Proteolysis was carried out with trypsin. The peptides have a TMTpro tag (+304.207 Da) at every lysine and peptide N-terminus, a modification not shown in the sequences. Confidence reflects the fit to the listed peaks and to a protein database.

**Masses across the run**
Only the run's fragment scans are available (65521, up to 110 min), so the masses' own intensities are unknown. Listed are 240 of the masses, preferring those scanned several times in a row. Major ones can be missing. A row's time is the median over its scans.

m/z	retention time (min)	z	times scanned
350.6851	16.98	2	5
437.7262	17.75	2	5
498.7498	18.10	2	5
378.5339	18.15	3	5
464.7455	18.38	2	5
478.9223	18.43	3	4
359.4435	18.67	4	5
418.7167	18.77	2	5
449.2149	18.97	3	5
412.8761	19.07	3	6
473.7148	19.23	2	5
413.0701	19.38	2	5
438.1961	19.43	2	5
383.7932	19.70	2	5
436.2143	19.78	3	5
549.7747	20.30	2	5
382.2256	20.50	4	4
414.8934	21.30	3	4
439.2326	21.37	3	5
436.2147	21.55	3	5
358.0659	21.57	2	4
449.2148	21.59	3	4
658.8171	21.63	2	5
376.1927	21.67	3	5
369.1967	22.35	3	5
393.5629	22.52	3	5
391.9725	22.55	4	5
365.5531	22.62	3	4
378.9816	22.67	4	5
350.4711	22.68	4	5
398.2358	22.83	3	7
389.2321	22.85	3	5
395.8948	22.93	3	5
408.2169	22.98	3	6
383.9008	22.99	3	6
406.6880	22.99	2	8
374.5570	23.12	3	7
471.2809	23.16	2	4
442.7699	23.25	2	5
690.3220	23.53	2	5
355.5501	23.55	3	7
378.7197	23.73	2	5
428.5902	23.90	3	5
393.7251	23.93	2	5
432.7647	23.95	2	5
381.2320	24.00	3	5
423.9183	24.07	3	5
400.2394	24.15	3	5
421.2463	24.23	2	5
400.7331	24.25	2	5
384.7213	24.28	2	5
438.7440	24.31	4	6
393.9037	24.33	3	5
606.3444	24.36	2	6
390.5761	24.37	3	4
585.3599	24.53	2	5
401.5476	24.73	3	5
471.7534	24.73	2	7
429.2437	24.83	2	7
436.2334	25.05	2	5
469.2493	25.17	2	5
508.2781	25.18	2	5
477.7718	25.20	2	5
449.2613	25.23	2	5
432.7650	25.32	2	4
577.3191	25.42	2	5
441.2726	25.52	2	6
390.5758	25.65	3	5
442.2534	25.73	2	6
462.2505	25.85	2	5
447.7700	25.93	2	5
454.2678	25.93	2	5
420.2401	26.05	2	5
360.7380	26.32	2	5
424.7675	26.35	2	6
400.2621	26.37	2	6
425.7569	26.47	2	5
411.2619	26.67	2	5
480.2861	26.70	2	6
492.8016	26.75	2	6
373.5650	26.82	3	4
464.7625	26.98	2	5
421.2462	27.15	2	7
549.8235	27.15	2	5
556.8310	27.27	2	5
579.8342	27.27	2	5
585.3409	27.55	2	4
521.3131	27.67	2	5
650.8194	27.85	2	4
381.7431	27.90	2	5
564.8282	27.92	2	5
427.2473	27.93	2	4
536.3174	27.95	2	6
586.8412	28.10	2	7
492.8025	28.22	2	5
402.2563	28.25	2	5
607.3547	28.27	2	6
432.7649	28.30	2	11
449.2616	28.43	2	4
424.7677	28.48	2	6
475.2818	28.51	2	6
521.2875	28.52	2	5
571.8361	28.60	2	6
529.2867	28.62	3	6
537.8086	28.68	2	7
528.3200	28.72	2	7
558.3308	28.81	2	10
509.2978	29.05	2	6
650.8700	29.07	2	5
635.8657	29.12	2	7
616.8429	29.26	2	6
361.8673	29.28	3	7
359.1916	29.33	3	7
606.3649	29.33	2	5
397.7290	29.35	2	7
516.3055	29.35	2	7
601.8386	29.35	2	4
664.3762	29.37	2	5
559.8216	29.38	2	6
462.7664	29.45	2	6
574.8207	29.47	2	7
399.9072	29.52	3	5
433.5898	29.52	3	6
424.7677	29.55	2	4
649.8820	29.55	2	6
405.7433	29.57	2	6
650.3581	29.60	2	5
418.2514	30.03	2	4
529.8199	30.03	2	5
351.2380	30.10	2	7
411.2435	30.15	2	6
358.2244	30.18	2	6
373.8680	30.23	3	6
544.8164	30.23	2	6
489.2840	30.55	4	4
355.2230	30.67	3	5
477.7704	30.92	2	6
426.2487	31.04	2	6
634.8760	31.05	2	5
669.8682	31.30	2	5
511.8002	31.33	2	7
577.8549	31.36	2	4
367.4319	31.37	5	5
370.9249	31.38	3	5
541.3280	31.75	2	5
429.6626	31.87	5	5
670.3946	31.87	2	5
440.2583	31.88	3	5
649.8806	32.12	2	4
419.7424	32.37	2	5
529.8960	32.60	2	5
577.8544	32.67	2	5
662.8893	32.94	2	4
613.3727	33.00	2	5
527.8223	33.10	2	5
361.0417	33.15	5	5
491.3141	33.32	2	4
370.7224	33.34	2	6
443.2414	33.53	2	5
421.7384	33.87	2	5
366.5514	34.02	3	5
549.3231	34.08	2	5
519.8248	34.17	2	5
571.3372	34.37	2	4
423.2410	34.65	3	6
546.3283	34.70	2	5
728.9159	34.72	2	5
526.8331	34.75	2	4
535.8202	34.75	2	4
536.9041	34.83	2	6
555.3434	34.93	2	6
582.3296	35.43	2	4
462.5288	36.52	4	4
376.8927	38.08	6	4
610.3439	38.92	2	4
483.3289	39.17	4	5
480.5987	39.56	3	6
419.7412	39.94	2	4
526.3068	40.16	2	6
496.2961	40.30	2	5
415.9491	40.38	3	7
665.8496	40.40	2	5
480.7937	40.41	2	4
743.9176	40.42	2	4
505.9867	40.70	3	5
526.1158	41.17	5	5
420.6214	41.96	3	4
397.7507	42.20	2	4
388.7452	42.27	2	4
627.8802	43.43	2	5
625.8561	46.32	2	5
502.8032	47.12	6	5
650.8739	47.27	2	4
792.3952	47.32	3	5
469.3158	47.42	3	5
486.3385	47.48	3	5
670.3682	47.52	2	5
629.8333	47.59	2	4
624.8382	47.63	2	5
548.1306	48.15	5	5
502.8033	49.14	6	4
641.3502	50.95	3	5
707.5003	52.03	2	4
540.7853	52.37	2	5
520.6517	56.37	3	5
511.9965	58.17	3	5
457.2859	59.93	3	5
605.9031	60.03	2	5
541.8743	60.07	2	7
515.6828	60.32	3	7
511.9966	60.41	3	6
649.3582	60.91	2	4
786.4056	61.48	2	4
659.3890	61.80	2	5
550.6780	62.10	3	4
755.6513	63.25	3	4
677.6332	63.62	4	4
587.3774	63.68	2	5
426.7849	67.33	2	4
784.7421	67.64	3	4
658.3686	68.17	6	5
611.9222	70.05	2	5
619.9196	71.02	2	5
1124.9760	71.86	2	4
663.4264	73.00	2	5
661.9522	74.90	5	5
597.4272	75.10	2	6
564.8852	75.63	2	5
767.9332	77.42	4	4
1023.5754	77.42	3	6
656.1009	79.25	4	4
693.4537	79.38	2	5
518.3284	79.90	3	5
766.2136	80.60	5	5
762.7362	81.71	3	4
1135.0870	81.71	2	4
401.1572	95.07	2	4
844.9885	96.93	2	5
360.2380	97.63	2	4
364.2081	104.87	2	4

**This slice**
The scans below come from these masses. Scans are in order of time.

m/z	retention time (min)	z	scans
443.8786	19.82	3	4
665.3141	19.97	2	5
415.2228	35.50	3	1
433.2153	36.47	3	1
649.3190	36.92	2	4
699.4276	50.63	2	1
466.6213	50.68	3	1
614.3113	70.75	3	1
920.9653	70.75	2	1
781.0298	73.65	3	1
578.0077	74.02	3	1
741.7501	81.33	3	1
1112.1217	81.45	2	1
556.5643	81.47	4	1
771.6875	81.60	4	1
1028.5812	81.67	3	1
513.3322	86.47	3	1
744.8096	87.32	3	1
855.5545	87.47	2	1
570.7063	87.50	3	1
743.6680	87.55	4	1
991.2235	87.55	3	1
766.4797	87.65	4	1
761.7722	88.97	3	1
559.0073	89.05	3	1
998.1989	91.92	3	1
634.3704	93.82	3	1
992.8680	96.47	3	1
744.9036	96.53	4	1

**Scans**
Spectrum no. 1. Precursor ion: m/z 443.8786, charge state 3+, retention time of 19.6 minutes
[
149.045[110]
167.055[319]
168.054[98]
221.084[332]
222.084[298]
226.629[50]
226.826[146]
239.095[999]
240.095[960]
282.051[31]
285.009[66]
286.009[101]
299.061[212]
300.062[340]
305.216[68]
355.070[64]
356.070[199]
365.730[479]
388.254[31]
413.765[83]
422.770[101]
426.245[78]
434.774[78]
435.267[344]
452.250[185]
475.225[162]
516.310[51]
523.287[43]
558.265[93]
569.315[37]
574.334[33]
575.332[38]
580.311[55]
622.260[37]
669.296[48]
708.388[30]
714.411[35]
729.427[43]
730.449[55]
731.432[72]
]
Likeliest peptide: M[Oxidation]AGQM[Oxidation]GNER
Chance of being right: 0.90
Not ruled out: none close
Peak identities:
305.216  cleaved tag
452.250  b1
475.225  y4
516.310  b3-CH4SO
523.287  b2
558.265  y5-CH4SO
580.311  b3
622.260  y5

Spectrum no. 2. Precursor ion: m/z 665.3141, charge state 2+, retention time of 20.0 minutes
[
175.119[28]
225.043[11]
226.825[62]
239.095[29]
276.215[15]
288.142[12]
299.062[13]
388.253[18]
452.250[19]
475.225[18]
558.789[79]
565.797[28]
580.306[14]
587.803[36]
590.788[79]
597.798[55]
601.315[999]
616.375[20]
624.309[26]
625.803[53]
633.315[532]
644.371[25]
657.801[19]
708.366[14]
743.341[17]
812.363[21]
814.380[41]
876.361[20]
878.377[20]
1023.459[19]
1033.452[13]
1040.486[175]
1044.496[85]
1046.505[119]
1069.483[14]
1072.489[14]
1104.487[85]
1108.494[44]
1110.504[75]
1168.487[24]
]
The same neutral mass as scan 1, at another charge and at about the same time. The peaks in common include scan 1's b1, b3 and y4.
Likeliest peptide: M[Oxidation]AGQM[Oxidation]GNER
Chance of being right: 0.90
Not ruled out: none close
Peak identities:
175.119  y1
452.250  b1
475.225  y4
580.306  b3
633.315  prec-CH4SO(2+)
644.371  b4-CH4SO
708.366  b4
743.341  y7-CH4SO
814.380  y8-CH4SO
878.377  y8

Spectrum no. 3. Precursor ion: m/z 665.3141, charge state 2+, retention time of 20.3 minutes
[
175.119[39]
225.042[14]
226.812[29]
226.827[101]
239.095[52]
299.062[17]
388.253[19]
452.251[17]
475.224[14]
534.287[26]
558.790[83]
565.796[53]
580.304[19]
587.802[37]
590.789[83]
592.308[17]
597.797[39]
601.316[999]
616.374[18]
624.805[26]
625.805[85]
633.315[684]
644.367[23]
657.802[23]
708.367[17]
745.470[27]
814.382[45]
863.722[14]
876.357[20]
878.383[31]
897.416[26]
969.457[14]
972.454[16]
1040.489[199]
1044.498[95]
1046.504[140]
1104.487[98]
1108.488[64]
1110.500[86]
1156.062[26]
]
Same precursor as scan 2 and at about the same time. Recurring here: that scan's b1, b3, b4, y1, y4 and y8.
Likeliest peptide: M[Oxidation]AGQM[Oxidation]GNER
Chance of being right: 0.90
Not ruled out: none close
Peak identities:
175.119  y1
452.251  b1
475.224  y4
580.304  b3
633.315  prec-CH4SO(2+)
644.367  b4-CH4SO
708.367  b4
814.382  y8-CH4SO
878.383  y8

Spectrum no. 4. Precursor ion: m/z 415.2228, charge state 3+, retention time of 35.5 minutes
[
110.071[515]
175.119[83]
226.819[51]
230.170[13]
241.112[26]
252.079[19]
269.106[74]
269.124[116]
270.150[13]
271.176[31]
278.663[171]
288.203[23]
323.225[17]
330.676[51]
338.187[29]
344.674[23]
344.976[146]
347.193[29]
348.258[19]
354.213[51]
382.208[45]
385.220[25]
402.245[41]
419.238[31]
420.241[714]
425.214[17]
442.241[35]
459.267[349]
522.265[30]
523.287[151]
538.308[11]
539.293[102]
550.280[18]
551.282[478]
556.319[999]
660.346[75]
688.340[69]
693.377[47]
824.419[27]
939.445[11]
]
Likeliest peptide: DMHPGNLR
Chance of being right: 0.99
Not ruled out: none close
Peak identities:
110.071  imm. H
175.119  y1
241.112  MH-CO internal
269.106  MH internal
269.124  PGN internal
270.150  y5-NH3(2+)
271.176  y2-NH3
278.663  y5(2+)
288.203  y2
344.674  b3(2+)
347.193  y6(2+)
382.208  PGNL internal
385.220  y3-NH3
402.245  y3
420.241  b1
442.241  y4-NH3
459.267  y4
523.287  a2
539.293  y5-NH3
551.282  b2
556.319  y5
660.346  a3
688.340  b3
693.377  y6
824.419  y7

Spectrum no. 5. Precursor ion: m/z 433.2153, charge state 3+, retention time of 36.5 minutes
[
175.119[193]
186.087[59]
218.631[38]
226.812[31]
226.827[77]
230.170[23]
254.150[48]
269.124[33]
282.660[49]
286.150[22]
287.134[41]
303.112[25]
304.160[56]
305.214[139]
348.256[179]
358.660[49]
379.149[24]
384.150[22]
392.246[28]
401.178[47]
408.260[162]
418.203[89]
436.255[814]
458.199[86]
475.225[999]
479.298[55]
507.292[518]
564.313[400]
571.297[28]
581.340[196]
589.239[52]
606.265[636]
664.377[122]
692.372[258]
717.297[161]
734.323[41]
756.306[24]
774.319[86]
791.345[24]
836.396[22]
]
Likeliest peptide: MAGQMGNER
Chance of being right: 0.99
Not ruled out: none close
Peak identities:
175.119  y1
186.087  GQ internal
286.150  y2-H2O
287.134  y2-NH3
303.112  MGN internal
304.160  y2
305.214  cleaved tag
358.660  y6-H2O(2+)
401.178  y3-NH3
408.260  a1
418.203  y3
436.255  b1
458.199  y4-NH3
475.225  y4
479.298  a2
507.292  b2
564.313  b3
589.239  y5-NH3
606.265  y5
664.377  a4
692.372  b4
717.297  y6-NH3
734.323  y6
774.319  y7-NH3
791.345  y7

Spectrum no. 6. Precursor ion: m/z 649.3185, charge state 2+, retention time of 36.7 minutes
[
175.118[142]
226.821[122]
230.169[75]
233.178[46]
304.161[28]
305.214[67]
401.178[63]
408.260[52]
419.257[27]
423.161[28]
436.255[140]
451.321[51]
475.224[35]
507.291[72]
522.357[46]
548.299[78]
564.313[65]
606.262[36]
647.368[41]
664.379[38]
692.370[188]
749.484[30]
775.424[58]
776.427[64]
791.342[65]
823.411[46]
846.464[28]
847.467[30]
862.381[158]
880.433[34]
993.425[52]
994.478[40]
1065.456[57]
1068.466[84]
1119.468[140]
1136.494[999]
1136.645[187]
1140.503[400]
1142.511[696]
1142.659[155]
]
Same neutral mass as scan 5, at another charge and at about the same time. The peaks in common include scan 5's b2, b3, b4, y1, y2, y4, y5 and y7.
Likeliest peptide: MAGQMGNER
Chance of being right: 0.99
Not ruled out: none close
Peak identities:
175.118  y1
304.161  y2
305.214  cleaved tag
401.178  y3-NH3
408.260  a1
436.255  b1
475.224  y4
507.291  b2
564.313  b3
606.262  y5
664.379  a4
692.370  b4
791.342  y7
823.411  b5
862.381  y8
880.433  b6
994.478  b7

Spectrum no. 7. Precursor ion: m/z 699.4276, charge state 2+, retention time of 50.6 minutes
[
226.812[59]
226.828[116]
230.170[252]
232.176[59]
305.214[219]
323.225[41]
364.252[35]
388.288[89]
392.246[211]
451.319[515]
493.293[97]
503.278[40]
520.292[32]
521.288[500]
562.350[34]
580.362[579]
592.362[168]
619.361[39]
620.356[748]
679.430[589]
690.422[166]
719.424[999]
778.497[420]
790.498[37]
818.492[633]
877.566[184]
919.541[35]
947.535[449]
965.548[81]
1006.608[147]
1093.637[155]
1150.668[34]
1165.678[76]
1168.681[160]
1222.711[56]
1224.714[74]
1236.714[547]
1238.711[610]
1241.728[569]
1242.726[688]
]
Likeliest peptide: SEVVVEK
Chance of being right: 0.99
Not ruled out: none close
Peak identities:
305.214  cleaved tag
364.252  a1
392.246  b1
451.319  y1
493.293  a2
503.278  b2-H2O
521.288  b2
562.350  y2-H2O
580.362  y2
592.362  a3
620.356  b3
679.430  y3
690.422  prec-H2O(2+)
719.424  b4
778.497  y4
790.498  a5
818.492  b5
877.566  y5
919.541  a6
947.535  b6
1006.608  y6

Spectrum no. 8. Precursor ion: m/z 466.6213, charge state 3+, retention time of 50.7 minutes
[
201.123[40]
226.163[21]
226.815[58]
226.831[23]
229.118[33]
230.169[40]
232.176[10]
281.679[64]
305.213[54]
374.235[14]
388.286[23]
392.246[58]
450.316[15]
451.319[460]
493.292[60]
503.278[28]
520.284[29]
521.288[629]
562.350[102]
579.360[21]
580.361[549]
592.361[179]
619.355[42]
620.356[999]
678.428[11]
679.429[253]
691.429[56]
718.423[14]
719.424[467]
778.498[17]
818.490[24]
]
The same neutral mass as scan 7, at another charge and at about the same time. The peaks in common include that scan's b2, b3, b4, b5, y1, y2, y3 and y4.
Likeliest peptide: SEVVVEK
Chance of being right: 0.99
Not ruled out: none close
Peak identities:
201.123  EV-CO internal
226.163  y1(2+)
229.118  EV internal
281.679  y2-H2O(2+)
305.213  cleaved tag
392.246  b1
451.319  y1
493.292  a2
503.278  b2-H2O
521.288  b2
562.350  y2-H2O
580.361  y2
592.361  a3
620.356  b3
679.429  y3
691.429  a4
719.424  b4
778.498  y4
818.490  b5

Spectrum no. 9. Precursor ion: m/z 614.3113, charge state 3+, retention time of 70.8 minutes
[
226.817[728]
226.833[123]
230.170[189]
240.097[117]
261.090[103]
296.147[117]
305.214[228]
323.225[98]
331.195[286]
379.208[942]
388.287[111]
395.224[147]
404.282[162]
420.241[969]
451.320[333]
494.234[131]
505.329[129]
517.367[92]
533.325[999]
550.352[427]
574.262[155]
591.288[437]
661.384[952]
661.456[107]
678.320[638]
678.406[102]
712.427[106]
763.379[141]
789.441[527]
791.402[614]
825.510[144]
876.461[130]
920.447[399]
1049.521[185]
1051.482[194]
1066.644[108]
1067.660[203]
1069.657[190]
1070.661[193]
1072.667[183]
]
Likeliest peptide: DLQQMEISPDGFR at M+1
Chance of being right: 0.99
Not ruled out: none close
Peak identities:
261.090  ME internal
296.147  y5(2+)
305.214  cleaved tag
379.208  y3
420.241  b1
494.234  y4
505.329  a2
533.325  b2
574.262  y5-NH3
591.288  y5
661.384  b3
678.320  y6
789.441  b4
791.402  y7
920.447  y8
1049.521  b6
1051.482  y9

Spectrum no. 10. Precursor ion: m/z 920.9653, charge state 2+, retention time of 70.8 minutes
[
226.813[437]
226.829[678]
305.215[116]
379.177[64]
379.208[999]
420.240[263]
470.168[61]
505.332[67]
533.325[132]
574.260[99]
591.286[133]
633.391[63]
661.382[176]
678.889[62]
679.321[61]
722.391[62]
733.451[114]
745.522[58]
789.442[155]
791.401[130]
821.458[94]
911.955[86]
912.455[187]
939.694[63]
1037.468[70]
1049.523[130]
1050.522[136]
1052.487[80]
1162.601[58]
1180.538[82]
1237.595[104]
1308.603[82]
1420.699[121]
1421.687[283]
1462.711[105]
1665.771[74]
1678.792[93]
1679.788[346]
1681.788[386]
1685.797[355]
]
Likeliest peptide: DLQQMEISPDGFR at M+1
Chance of being right: 0.99
Not ruled out: none close
Peak identities:
305.215  cleaved tag
379.208  y3
420.240  b1
505.332  a2
533.325  b2
574.260  y5-NH3
591.286  y5
633.391  a3
661.382  b3
789.442  b4
791.401  y7
911.955  prec-NH3(2+)
912.455  prec-NH3(2+) isotope
1049.523  b6
1050.522  b6 isotope
1162.601  b7
1420.699  y12

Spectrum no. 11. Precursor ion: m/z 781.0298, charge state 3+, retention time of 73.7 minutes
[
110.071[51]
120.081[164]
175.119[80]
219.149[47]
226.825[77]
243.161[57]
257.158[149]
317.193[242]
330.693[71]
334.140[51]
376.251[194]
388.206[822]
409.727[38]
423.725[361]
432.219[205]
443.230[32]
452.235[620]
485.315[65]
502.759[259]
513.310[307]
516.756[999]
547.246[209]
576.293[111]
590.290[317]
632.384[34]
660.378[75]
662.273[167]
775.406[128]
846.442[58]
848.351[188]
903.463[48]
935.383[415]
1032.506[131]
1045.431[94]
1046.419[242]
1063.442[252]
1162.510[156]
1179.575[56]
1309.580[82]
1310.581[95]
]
Likeliest peptide: AHFDAGEFVQSWDDDAAR
Chance of being right: 0.99
Not ruled out: none close
Peak identities:
110.071  imm. H
120.081  imm. F
175.119  y1
257.158  b2(2+)
317.193  y3
330.693  b3(2+)
334.140  FDA internal
376.251  b1
388.206  b4(2+)
423.725  b5(2+)
432.219  y4
443.230  b6-H2O(2+)
452.235  b6(2+)
485.315  a2
513.310  b2
516.756  b7(2+)
547.246  y5
590.290  b8(2+)
632.384  a3
660.378  b3
662.273  y6
775.406  b4
846.442  b5
848.351  y7
903.463  b6
935.383  y8
1032.506  b7
1045.431  y9-H2O
1046.419  y9-NH3
1063.442  y9
1162.510  y10
1179.575  b8
1309.580  y11
1310.581  y11 isotope

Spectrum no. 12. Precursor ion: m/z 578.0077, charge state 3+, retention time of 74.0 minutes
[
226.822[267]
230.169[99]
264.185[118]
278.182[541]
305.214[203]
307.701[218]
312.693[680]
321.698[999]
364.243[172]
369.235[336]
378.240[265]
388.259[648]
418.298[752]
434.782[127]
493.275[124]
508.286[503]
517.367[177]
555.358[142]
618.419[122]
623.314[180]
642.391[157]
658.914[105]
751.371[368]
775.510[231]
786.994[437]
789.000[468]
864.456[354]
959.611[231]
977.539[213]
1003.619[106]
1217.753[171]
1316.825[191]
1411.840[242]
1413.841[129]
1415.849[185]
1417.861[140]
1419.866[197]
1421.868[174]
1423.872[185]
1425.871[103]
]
Likeliest peptide: LHSLLLQDGYLR
Chance of being right: 0.99
Not ruled out: none close
Peak identities:
278.182  b2(2+)
305.214  cleaved tag
312.693  b3-H2O(2+)
321.698  b3(2+)
369.235  b4-H2O(2+)
378.240  b4(2+)
418.298  b1
434.782  b5(2+)
508.286  y4
555.358  b2
623.314  y5
642.391  b3
751.371  y6
864.456  y7
977.539  y8

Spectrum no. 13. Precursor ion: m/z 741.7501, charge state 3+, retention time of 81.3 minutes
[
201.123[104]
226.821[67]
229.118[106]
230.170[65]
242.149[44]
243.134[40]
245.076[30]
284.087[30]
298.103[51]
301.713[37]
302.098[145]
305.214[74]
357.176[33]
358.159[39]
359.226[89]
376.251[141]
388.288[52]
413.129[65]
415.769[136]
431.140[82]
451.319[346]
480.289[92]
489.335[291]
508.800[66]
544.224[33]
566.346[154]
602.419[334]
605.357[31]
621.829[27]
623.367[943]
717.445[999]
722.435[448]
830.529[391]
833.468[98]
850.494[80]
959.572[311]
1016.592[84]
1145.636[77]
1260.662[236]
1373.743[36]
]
Likeliest peptide: ALIDLEGEDLQVGDK
Chance of being right: 0.99
Not ruled out: none close
Peak identities:
201.123  ID-CO internal
229.118  ID internal
242.149  LQ internal
243.134  LE internal
245.076  ED internal
284.087  GED-H2O internal
302.098  GED internal
305.214  cleaved tag
357.176  DLQ internal
358.159  DLE internal
376.251  b1
431.140  EGED internal
451.319  y1
489.335  b2
566.346  y2
602.419  b3
605.357  y3-H2O
623.367  y3
717.445  b4
722.435  y4
830.529  b5
833.468  y5-NH3
850.494  y5
959.572  b6
1016.592  b7
1145.636  b8
1260.662  b9
1373.743  b10

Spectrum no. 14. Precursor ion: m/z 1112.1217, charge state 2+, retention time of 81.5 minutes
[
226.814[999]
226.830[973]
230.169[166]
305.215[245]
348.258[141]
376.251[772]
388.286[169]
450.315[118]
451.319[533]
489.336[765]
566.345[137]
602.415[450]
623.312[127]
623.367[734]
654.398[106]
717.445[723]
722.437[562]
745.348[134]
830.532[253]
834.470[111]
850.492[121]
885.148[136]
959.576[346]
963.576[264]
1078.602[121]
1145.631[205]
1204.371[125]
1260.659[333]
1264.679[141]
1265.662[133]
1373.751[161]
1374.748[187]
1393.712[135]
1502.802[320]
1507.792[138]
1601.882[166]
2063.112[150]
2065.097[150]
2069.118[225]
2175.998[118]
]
Same neutral mass as scan 13, at another charge and at about the same time. Recurring here: scan 13's b8, b9, b10, y1, y2, y3, y4 and y5.
Likeliest peptide: ALIDLEGEDLQVGDK
Chance of being right: 0.99
Not ruled out: none close
Peak identities:
305.215  cleaved tag
348.258  a1
376.251  b1
451.319  y1
489.336  b2
566.345  y2
602.415  b3
623.367  y3
717.445  b4
722.437  y4
830.532  b5
850.492  y5
959.576  b6
963.576  y6
1078.602  y7
1145.631  b8
1260.659  b9
1264.679  y9
1373.751  b10
1374.748  b10 isotope
1393.712  y10

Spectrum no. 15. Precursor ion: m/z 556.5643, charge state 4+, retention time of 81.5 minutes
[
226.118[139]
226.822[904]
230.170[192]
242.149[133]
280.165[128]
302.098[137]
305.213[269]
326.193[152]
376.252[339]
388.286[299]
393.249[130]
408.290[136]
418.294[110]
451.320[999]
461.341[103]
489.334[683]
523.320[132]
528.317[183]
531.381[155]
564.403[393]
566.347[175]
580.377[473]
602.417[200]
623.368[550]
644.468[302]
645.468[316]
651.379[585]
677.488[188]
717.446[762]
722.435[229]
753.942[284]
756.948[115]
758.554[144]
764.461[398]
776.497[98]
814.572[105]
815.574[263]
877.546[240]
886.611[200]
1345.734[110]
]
The same neutral mass as scan 13, in a different charge state and at about the same time. Shared peaks include that scan's b1, b2, b3, b4, y1, y2, y3 and y4.
Likeliest peptide: ALIDLEGEDLQVGDK
Chance of being right: 0.99
Not ruled out: none close
Peak identities:
302.098  GED internal
305.213  cleaved tag
376.252  b1
451.320  y1
461.341  a2
489.334  b2
566.347  y2
602.417  b3
623.368  y3
717.446  b4
722.435  y4

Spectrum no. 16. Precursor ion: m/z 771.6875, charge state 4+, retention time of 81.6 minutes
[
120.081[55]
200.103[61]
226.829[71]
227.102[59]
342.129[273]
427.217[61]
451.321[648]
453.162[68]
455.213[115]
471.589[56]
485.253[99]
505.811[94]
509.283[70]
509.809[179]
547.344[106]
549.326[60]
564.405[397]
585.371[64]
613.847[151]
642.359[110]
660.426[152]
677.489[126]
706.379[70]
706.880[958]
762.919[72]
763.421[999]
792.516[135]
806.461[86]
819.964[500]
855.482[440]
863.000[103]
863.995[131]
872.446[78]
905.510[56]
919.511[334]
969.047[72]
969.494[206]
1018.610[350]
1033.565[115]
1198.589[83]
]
Likeliest peptide: SDKASEGELLAQVEPEDLIK
Chance of being right: 0.99
Not ruled out: none close
Peak identities:
200.103  AQ internal
227.102  EP internal
342.129  PED internal
451.321  y1
455.213  VEPE internal
505.811  b4(2+)
509.809  y6(2+)
549.326  b5(2+)
564.405  y2
613.847  b6(2+)
642.359  b7(2+)
677.489  y3
706.880  b8(2+)
763.421  b9(2+)
792.516  y4
819.964  b10(2+)
855.482  b11(2+)
919.511  b12(2+)
969.047  b13(2+)
1018.610  y6
1033.565  b14(2+)

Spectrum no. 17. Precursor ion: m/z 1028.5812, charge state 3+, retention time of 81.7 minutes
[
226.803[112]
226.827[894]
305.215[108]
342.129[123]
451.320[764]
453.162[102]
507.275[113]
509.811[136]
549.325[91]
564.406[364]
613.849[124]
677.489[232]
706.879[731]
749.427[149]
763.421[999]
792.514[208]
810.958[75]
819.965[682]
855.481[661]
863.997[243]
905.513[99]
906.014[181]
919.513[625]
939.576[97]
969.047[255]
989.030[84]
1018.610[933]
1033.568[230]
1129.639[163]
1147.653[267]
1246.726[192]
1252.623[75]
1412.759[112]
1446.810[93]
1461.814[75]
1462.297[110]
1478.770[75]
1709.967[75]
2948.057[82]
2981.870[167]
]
The same neutral mass as scan 16, in a different charge state and at about the same time. Shared peaks include scan 16's b13(2+), b14(2+), y1, y2, y3, y4, y6 and y6(2+).
Likeliest peptide: SDKASEGELLAQVEPEDLIK
Chance of being right: 0.99
Not ruled out: none close
Peak identities:
305.215  cleaved tag
342.129  PED internal
451.320  y1
507.275  b2
509.811  y6(2+)
549.325  b5(2+)
564.406  y2
613.849  b6(2+)
677.489  y3
706.879  b8(2+)
763.421  b9(2+)
792.514  y4
810.958  b10-H2O(2+)
819.965  b10(2+)
855.481  b11(2+)
919.513  b12(2+)
939.576  b3
969.047  b13(2+)
1018.610  y6
1033.568  b14(2+)
1129.639  y7-H2O
1147.653  y7
1246.726  y8
1412.759  b8
1709.967  b11

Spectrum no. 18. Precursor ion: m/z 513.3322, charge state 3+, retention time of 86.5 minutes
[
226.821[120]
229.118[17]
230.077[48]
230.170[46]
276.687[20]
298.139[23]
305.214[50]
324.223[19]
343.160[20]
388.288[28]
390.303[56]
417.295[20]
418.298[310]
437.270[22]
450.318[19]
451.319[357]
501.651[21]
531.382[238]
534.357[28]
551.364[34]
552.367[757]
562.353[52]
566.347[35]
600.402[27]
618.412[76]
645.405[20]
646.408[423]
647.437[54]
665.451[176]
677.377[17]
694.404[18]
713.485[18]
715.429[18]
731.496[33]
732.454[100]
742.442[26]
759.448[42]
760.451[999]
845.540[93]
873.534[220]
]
Likeliest peptide: LLDNLLTK
Chance of being right: 0.99
Not ruled out: none close
Peak identities:
229.118  LD internal
230.077  DN internal
276.687  y2(2+)
305.214  cleaved tag
324.223  y3-H2O(2+)
343.160  LDN internal
390.303  a1
418.298  b1
451.319  y1
531.382  b2
534.357  y2-H2O
552.367  y2
618.412  a3
646.408  b3
647.437  y3-H2O
665.451  y3
732.454  a4
742.442  b4-H2O
760.451  b4
845.540  a5
873.534  b5

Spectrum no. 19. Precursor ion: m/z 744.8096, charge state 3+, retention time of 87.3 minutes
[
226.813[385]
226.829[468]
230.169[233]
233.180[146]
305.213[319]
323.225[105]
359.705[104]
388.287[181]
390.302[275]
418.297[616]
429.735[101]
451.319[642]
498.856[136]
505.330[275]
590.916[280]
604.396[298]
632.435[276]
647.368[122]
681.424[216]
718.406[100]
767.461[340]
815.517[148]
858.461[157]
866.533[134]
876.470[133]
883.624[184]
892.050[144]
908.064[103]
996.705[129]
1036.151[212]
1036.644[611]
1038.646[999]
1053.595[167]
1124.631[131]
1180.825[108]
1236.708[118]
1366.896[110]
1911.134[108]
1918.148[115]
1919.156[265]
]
Likeliest peptide: ISVYVADALLKK
Chance of being right: 0.99
Not ruled out: none close
Peak identities:
305.213  cleaved tag
390.302  a1
418.297  b1
451.319  y1
498.856  y3(2+)
505.330  b2
590.916  y5(2+)
604.396  b3
767.461  b4
866.533  b5
883.624  y2
908.064  y11(2+)
996.705  y3
1180.825  y5
1236.708  b9
1366.896  y7

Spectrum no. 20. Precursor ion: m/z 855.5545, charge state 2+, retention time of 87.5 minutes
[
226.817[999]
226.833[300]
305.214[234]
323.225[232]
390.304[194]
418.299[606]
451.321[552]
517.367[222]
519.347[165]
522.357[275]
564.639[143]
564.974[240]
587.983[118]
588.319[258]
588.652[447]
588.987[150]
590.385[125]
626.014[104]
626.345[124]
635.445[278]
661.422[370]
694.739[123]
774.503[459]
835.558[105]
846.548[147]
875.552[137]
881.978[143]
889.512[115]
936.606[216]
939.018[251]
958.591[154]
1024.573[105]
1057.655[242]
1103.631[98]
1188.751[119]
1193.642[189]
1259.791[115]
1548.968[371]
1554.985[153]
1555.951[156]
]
Likeliest peptide: LTAAITTVLAK
Chance of being right: 0.99
Not ruled out: none close
Peak identities:
305.214  cleaved tag
390.304  a1
418.299  b1
451.321  y1
519.347  b2
522.357  y2
590.385  b3
635.445  y3
661.422  b4
774.503  b5
835.558  y5
846.548  prec-H2O(2+)
875.552  b6
936.606  y6
958.591  b7-H2O
1057.655  b8-H2O
1188.751  b9
1259.791  b10

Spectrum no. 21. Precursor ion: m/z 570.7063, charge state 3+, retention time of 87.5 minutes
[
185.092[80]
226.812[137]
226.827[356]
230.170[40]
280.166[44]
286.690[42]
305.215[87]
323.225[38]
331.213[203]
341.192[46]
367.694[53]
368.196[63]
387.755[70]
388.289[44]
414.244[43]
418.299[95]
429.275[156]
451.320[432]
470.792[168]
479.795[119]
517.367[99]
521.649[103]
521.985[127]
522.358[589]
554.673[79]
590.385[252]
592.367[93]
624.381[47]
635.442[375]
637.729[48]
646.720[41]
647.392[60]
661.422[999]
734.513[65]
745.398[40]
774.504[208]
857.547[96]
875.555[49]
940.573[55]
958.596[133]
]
Same neutral mass as scan 20, at another charge and at about the same time. The peaks in common include scan 20's b1, b3, b4, b5, b6, y1, y2 and y3.
Likeliest peptide: LTAAITTVLAK
Chance of being right: 0.99
Not ruled out: none close
Peak identities:
305.215  cleaved tag
418.299  b1
451.320  y1
522.358  y2
590.385  b3
635.442  y3
661.422  b4
734.513  y4
774.504  b5
857.547  b6-H2O
875.555  b6
958.596  b7-H2O

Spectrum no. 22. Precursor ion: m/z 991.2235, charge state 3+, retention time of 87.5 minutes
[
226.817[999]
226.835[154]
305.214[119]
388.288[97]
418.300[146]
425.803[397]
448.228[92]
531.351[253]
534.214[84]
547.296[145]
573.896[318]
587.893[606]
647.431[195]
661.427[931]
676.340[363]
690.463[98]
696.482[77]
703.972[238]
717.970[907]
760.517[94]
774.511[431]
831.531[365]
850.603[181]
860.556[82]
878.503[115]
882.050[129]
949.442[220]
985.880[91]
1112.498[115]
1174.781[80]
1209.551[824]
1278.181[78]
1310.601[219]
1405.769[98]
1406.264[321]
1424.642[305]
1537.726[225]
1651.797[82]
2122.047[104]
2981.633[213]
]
Likeliest peptide: LKPGGIFLLNTPYSADEVWSR
Chance of being right: 0.99
Not ruled out: none close
Peak identities:
305.214  cleaved tag
418.300  b1
425.803  b2(2+)
448.228  y3
531.351  b5(2+)
547.296  y4
587.893  b6(2+)
661.427  b7(2+)
676.340  y5
717.970  b8(2+)
774.511  b9(2+)
831.531  b10(2+)
850.603  b2
882.050  b11(2+)
949.442  y8
1112.498  y9
1174.781  b6
1209.551  y10
1310.601  y11
1424.642  y12
1537.726  y13
2122.047  y19

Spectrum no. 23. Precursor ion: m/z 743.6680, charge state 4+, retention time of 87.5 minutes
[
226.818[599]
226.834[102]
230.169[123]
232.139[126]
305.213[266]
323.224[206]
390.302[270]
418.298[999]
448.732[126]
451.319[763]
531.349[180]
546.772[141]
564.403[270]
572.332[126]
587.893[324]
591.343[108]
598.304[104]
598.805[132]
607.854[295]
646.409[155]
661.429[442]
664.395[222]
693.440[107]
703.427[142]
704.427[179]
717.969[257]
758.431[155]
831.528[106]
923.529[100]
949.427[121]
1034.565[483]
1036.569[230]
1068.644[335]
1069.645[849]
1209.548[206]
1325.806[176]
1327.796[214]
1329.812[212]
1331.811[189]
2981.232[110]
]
The same neutral mass as scan 22, in a different charge state and at about the same time. The peaks in common include scan 22's b1, b5(2+), b6(2+), b7(2+), b8(2+), b10(2+), y8 and y10.
Likeliest peptide: LKPGGIFLLNTPYSADEVWSR
Chance of being right: 0.90
Not ruled out: none close
Peak identities:
305.213  cleaved tag
390.302  a1
418.298  b1
531.349  b5(2+)
587.893  b6(2+)
661.429  b7(2+)
717.969  b8(2+)
831.528  b10(2+)
949.427  y8
1209.548  y10

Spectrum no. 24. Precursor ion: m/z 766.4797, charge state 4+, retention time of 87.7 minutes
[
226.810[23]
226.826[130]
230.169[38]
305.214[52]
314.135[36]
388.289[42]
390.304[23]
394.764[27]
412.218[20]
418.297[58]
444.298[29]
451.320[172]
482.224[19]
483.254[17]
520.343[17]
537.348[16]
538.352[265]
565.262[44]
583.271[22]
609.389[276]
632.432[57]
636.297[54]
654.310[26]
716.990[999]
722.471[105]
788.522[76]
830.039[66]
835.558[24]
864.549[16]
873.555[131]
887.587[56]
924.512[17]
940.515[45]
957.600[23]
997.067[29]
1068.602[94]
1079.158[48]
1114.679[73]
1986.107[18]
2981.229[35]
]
Likeliest peptide: TLLVGVIKPESPATAAAILASK
Chance of being right: 0.99
Not ruled out: none close
Peak identities:
305.214  cleaved tag
314.135  PES internal
412.218  PATAA internal
451.320  y1
482.224  PESPA internal
483.254  PATAAA internal
520.343  y2-H2O
538.352  y2
583.271  PESPAT internal
609.389  y3
632.432  b3
716.990  b8(2+)
722.471  y4
788.522  b5
830.039  b10(2+)
835.558  y5
864.549  b11-H2O(2+)
873.555  b11(2+)
887.587  b6
957.600  b13(2+)
1079.158  b16(2+)
1114.679  b17(2+)

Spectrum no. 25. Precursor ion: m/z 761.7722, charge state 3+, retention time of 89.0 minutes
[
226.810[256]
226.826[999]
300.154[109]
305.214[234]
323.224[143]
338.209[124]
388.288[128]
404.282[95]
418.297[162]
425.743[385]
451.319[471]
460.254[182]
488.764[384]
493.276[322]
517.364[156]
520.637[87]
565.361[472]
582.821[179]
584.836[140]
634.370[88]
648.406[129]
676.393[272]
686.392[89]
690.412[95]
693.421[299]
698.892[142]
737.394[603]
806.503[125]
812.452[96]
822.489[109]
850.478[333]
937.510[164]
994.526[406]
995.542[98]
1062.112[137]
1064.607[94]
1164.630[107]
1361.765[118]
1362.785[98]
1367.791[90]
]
Likeliest peptide: GMPFISGIGIEALQNK
Chance of being right: 0.99
Not ruled out: none close
Peak identities:
300.154  GIE internal
305.214  cleaved tag
451.319  y1
493.276  b2
565.361  y2
676.393  y3-NH3
693.421  y3
737.394  b4
806.503  y4
822.489  a5
850.478  b5
937.510  b6
994.526  b7
1164.630  b9

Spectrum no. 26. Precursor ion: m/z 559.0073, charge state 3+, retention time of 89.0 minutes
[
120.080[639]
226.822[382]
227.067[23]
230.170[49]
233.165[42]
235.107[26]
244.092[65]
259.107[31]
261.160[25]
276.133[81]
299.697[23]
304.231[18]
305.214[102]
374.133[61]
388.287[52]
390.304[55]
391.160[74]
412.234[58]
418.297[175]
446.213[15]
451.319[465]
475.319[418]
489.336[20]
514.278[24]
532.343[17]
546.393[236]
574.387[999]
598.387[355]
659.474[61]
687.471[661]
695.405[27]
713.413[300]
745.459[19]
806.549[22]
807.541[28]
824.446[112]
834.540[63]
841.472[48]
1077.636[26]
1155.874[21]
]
Likeliest peptide: IGVIFQDFK
Chance of being right: 0.99
Not ruled out: none close
Peak identities:
120.080  imm. F
233.165  IF-CO internal
244.092  QD internal
261.160  IF internal
276.133  FQ internal
299.697  y2(2+)
305.214  cleaved tag
390.304  a1
391.160  FQD internal
412.234  y4-H2O(2+)
418.297  b1
451.319  y1
475.319  b2
546.393  a3
574.387  b3
598.387  y2
659.474  a4
687.471  b4
695.405  y3-H2O
713.413  y3
806.549  a5
824.446  y4-NH3
834.540  b5
841.472  y4

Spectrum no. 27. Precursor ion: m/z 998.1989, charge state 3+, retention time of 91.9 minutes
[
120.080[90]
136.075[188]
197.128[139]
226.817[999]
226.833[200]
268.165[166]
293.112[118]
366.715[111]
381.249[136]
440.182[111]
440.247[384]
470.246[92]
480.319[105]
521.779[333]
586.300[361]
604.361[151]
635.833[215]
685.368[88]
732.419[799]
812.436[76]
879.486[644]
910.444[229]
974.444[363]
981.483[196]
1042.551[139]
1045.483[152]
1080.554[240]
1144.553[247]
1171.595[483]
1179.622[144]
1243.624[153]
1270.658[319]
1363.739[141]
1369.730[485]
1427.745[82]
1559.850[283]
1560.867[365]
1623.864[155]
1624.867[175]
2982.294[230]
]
Likeliest peptide: EGLQFYEVVPVALVVAGTQM[Oxidation]ATGHR
Chance of being right: 0.99
Not ruled out: none close
Peak identities:
120.080  imm. F
136.075  imm. Y
197.128  VP internal
268.165  PVA internal
293.112  YE internal
381.249  PVAL internal
440.182  FYE internal
470.246  y4
480.319  PVALV internal
604.361  b3
732.419  b4
812.436  y16(2+)
879.486  b5
910.444  y9-CH4SO
974.444  y9
981.483  y10-CH4SO
1042.551  b6
1045.483  y10
1080.554  y11-CH4SO
1144.553  y11
1171.595  b7
1179.622  y12-CH4SO
1243.624  y12
1270.658  b8
1363.739  y14-CH4SO
1369.730  b9
1427.745  y14
1623.864  y16
1624.867  y16 isotope

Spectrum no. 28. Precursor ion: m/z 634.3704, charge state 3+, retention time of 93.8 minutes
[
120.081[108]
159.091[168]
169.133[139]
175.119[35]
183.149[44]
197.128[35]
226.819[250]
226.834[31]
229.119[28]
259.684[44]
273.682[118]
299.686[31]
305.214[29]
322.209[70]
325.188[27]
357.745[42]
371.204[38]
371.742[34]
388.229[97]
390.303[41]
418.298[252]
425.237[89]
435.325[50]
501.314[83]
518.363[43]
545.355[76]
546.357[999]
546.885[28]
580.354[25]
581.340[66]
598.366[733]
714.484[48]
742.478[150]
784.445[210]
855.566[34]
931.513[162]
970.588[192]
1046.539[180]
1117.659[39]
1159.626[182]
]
Likeliest peptide: LQPVLDFWPLGGVR
Chance of being right: 0.99
Not ruled out: none close
Peak identities:
120.081  imm. F
159.091  imm. W
169.133  PV-CO internal
175.119  y1
197.128  PV internal
229.119  LD internal
299.686  y6(2+)
305.214  cleaved tag
325.188  QPV internal
371.204  y4-NH3
388.229  y4
390.303  a1
418.298  b1
425.237  PVLD internal
501.314  y5
518.363  a2
546.357  b2
581.340  y6-NH3
598.366  y6
714.484  a4
742.478  b4
784.445  y7
855.566  b5
931.513  y8
970.588  b6
1046.539  y9
1117.659  b7
1159.626  y10

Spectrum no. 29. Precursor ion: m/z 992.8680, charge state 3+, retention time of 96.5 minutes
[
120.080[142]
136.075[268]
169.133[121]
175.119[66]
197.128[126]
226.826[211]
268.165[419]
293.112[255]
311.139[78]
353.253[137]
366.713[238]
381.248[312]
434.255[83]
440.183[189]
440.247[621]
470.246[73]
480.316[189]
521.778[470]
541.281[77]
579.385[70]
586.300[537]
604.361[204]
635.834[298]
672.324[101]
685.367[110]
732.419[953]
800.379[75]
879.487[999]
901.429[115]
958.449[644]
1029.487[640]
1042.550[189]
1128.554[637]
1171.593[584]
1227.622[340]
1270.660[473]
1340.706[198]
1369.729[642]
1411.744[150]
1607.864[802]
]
Compared with scan 27, this peptide measures about 15.99 Da lighter. Recurring here: scan 27's b3, b4, b5, b6, b7, b8, b9 and y4. Moved by the same mass: that scan's y9 to 958.449, y10 to 1029.487, y11 to 1128.554, y12 to 1227.622, y14 to 1411.744.
Likeliest peptide: EGLQFYEVVPVALVVAGTQMATGHR
Chance of being right: 0.99
Not ruled out: none close
Peak identities:
120.080  imm. F
136.075  imm. Y
169.133  VP-CO internal
175.119  y1
197.128  VP internal
268.165  PVA internal
293.112  YE internal
311.139  FY internal
381.248  PVAL internal
434.255  b1
440.183  FYE internal
470.246  y4
480.316  PVALV internal
541.281  y5
579.385  PVALVV internal
604.361  b3
672.324  y6
732.419  b4
800.379  y7
879.487  b5
901.429  y8
958.449  y9
1029.487  y10
1042.550  b6
1128.554  y11
1171.593  b7
1227.622  y12
1270.660  b8
1340.706  y13
1369.729  b9
1411.744  y14
1607.864  y16

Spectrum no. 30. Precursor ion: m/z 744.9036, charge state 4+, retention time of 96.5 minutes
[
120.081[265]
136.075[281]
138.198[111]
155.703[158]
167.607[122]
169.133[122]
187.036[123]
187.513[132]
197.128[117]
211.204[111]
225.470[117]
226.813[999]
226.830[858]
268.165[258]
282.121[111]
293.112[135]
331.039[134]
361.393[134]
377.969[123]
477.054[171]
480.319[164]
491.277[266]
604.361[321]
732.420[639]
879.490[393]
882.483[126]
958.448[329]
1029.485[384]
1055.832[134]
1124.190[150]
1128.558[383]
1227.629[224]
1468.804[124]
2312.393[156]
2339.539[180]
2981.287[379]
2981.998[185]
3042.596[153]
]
The same neutral mass as scan 29, at another charge and at about the same time. The peaks in common include scan 29's b3, b4, b5, y9, y10, y11 and y12.
Likeliest peptide: EGLQFYEVVPVALVVAGTQMATGHR
Chance of being right: 0.90
Not ruled out: none close
Peak identities:
120.081  imm. F
136.075  imm. Y
268.165  PVA internal
480.319  PVALV internal
491.277  b2
604.361  b3
732.420  b4
879.490  b5
958.448  y9
1029.485  y10
1128.558  y11
1227.629  y12

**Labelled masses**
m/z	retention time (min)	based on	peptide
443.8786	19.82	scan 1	M[Oxidation]AGQM[Oxidation]GNER
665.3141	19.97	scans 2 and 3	M[Oxidation]AGQM[Oxidation]GNER
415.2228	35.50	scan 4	DMHPGNLR
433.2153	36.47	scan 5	MAGQMGNER
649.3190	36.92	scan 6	MAGQMGNER
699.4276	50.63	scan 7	SEVVVEK
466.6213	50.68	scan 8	SEVVVEK
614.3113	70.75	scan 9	DLQQMEISPDGFR at M+1
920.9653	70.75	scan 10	DLQQMEISPDGFR at M+1
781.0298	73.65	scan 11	AHFDAGEFVQSWDDDAAR
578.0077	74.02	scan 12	LHSLLLQDGYLR
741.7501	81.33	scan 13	ALIDLEGEDLQVGDK
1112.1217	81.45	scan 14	ALIDLEGEDLQVGDK
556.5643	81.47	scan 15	ALIDLEGEDLQVGDK
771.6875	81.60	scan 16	SDKASEGELLAQVEPEDLIK
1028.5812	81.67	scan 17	SDKASEGELLAQVEPEDLIK
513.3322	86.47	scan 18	LLDNLLTK
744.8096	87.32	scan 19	ISVYVADALLKK
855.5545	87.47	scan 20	LTAAITTVLAK
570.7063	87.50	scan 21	LTAAITTVLAK
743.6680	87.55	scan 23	LKPGGIFLLNTPYSADEVWSR
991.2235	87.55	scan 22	LKPGGIFLLNTPYSADEVWSR
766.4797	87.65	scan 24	TLLVGVIKPESPATAAAILASK
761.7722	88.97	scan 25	GMPFISGIGIEALQNK
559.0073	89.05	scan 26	IGVIFQDFK
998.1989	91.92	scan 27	EGLQFYEVVPVALVVAGTQM[Oxidation]ATGHR
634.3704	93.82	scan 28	LQPVLDFWPLGGVR
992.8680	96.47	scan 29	EGLQFYEVVPVALVVAGTQMATGHR
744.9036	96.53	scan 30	EGLQFYEVVPVALVVAGTQMATGHR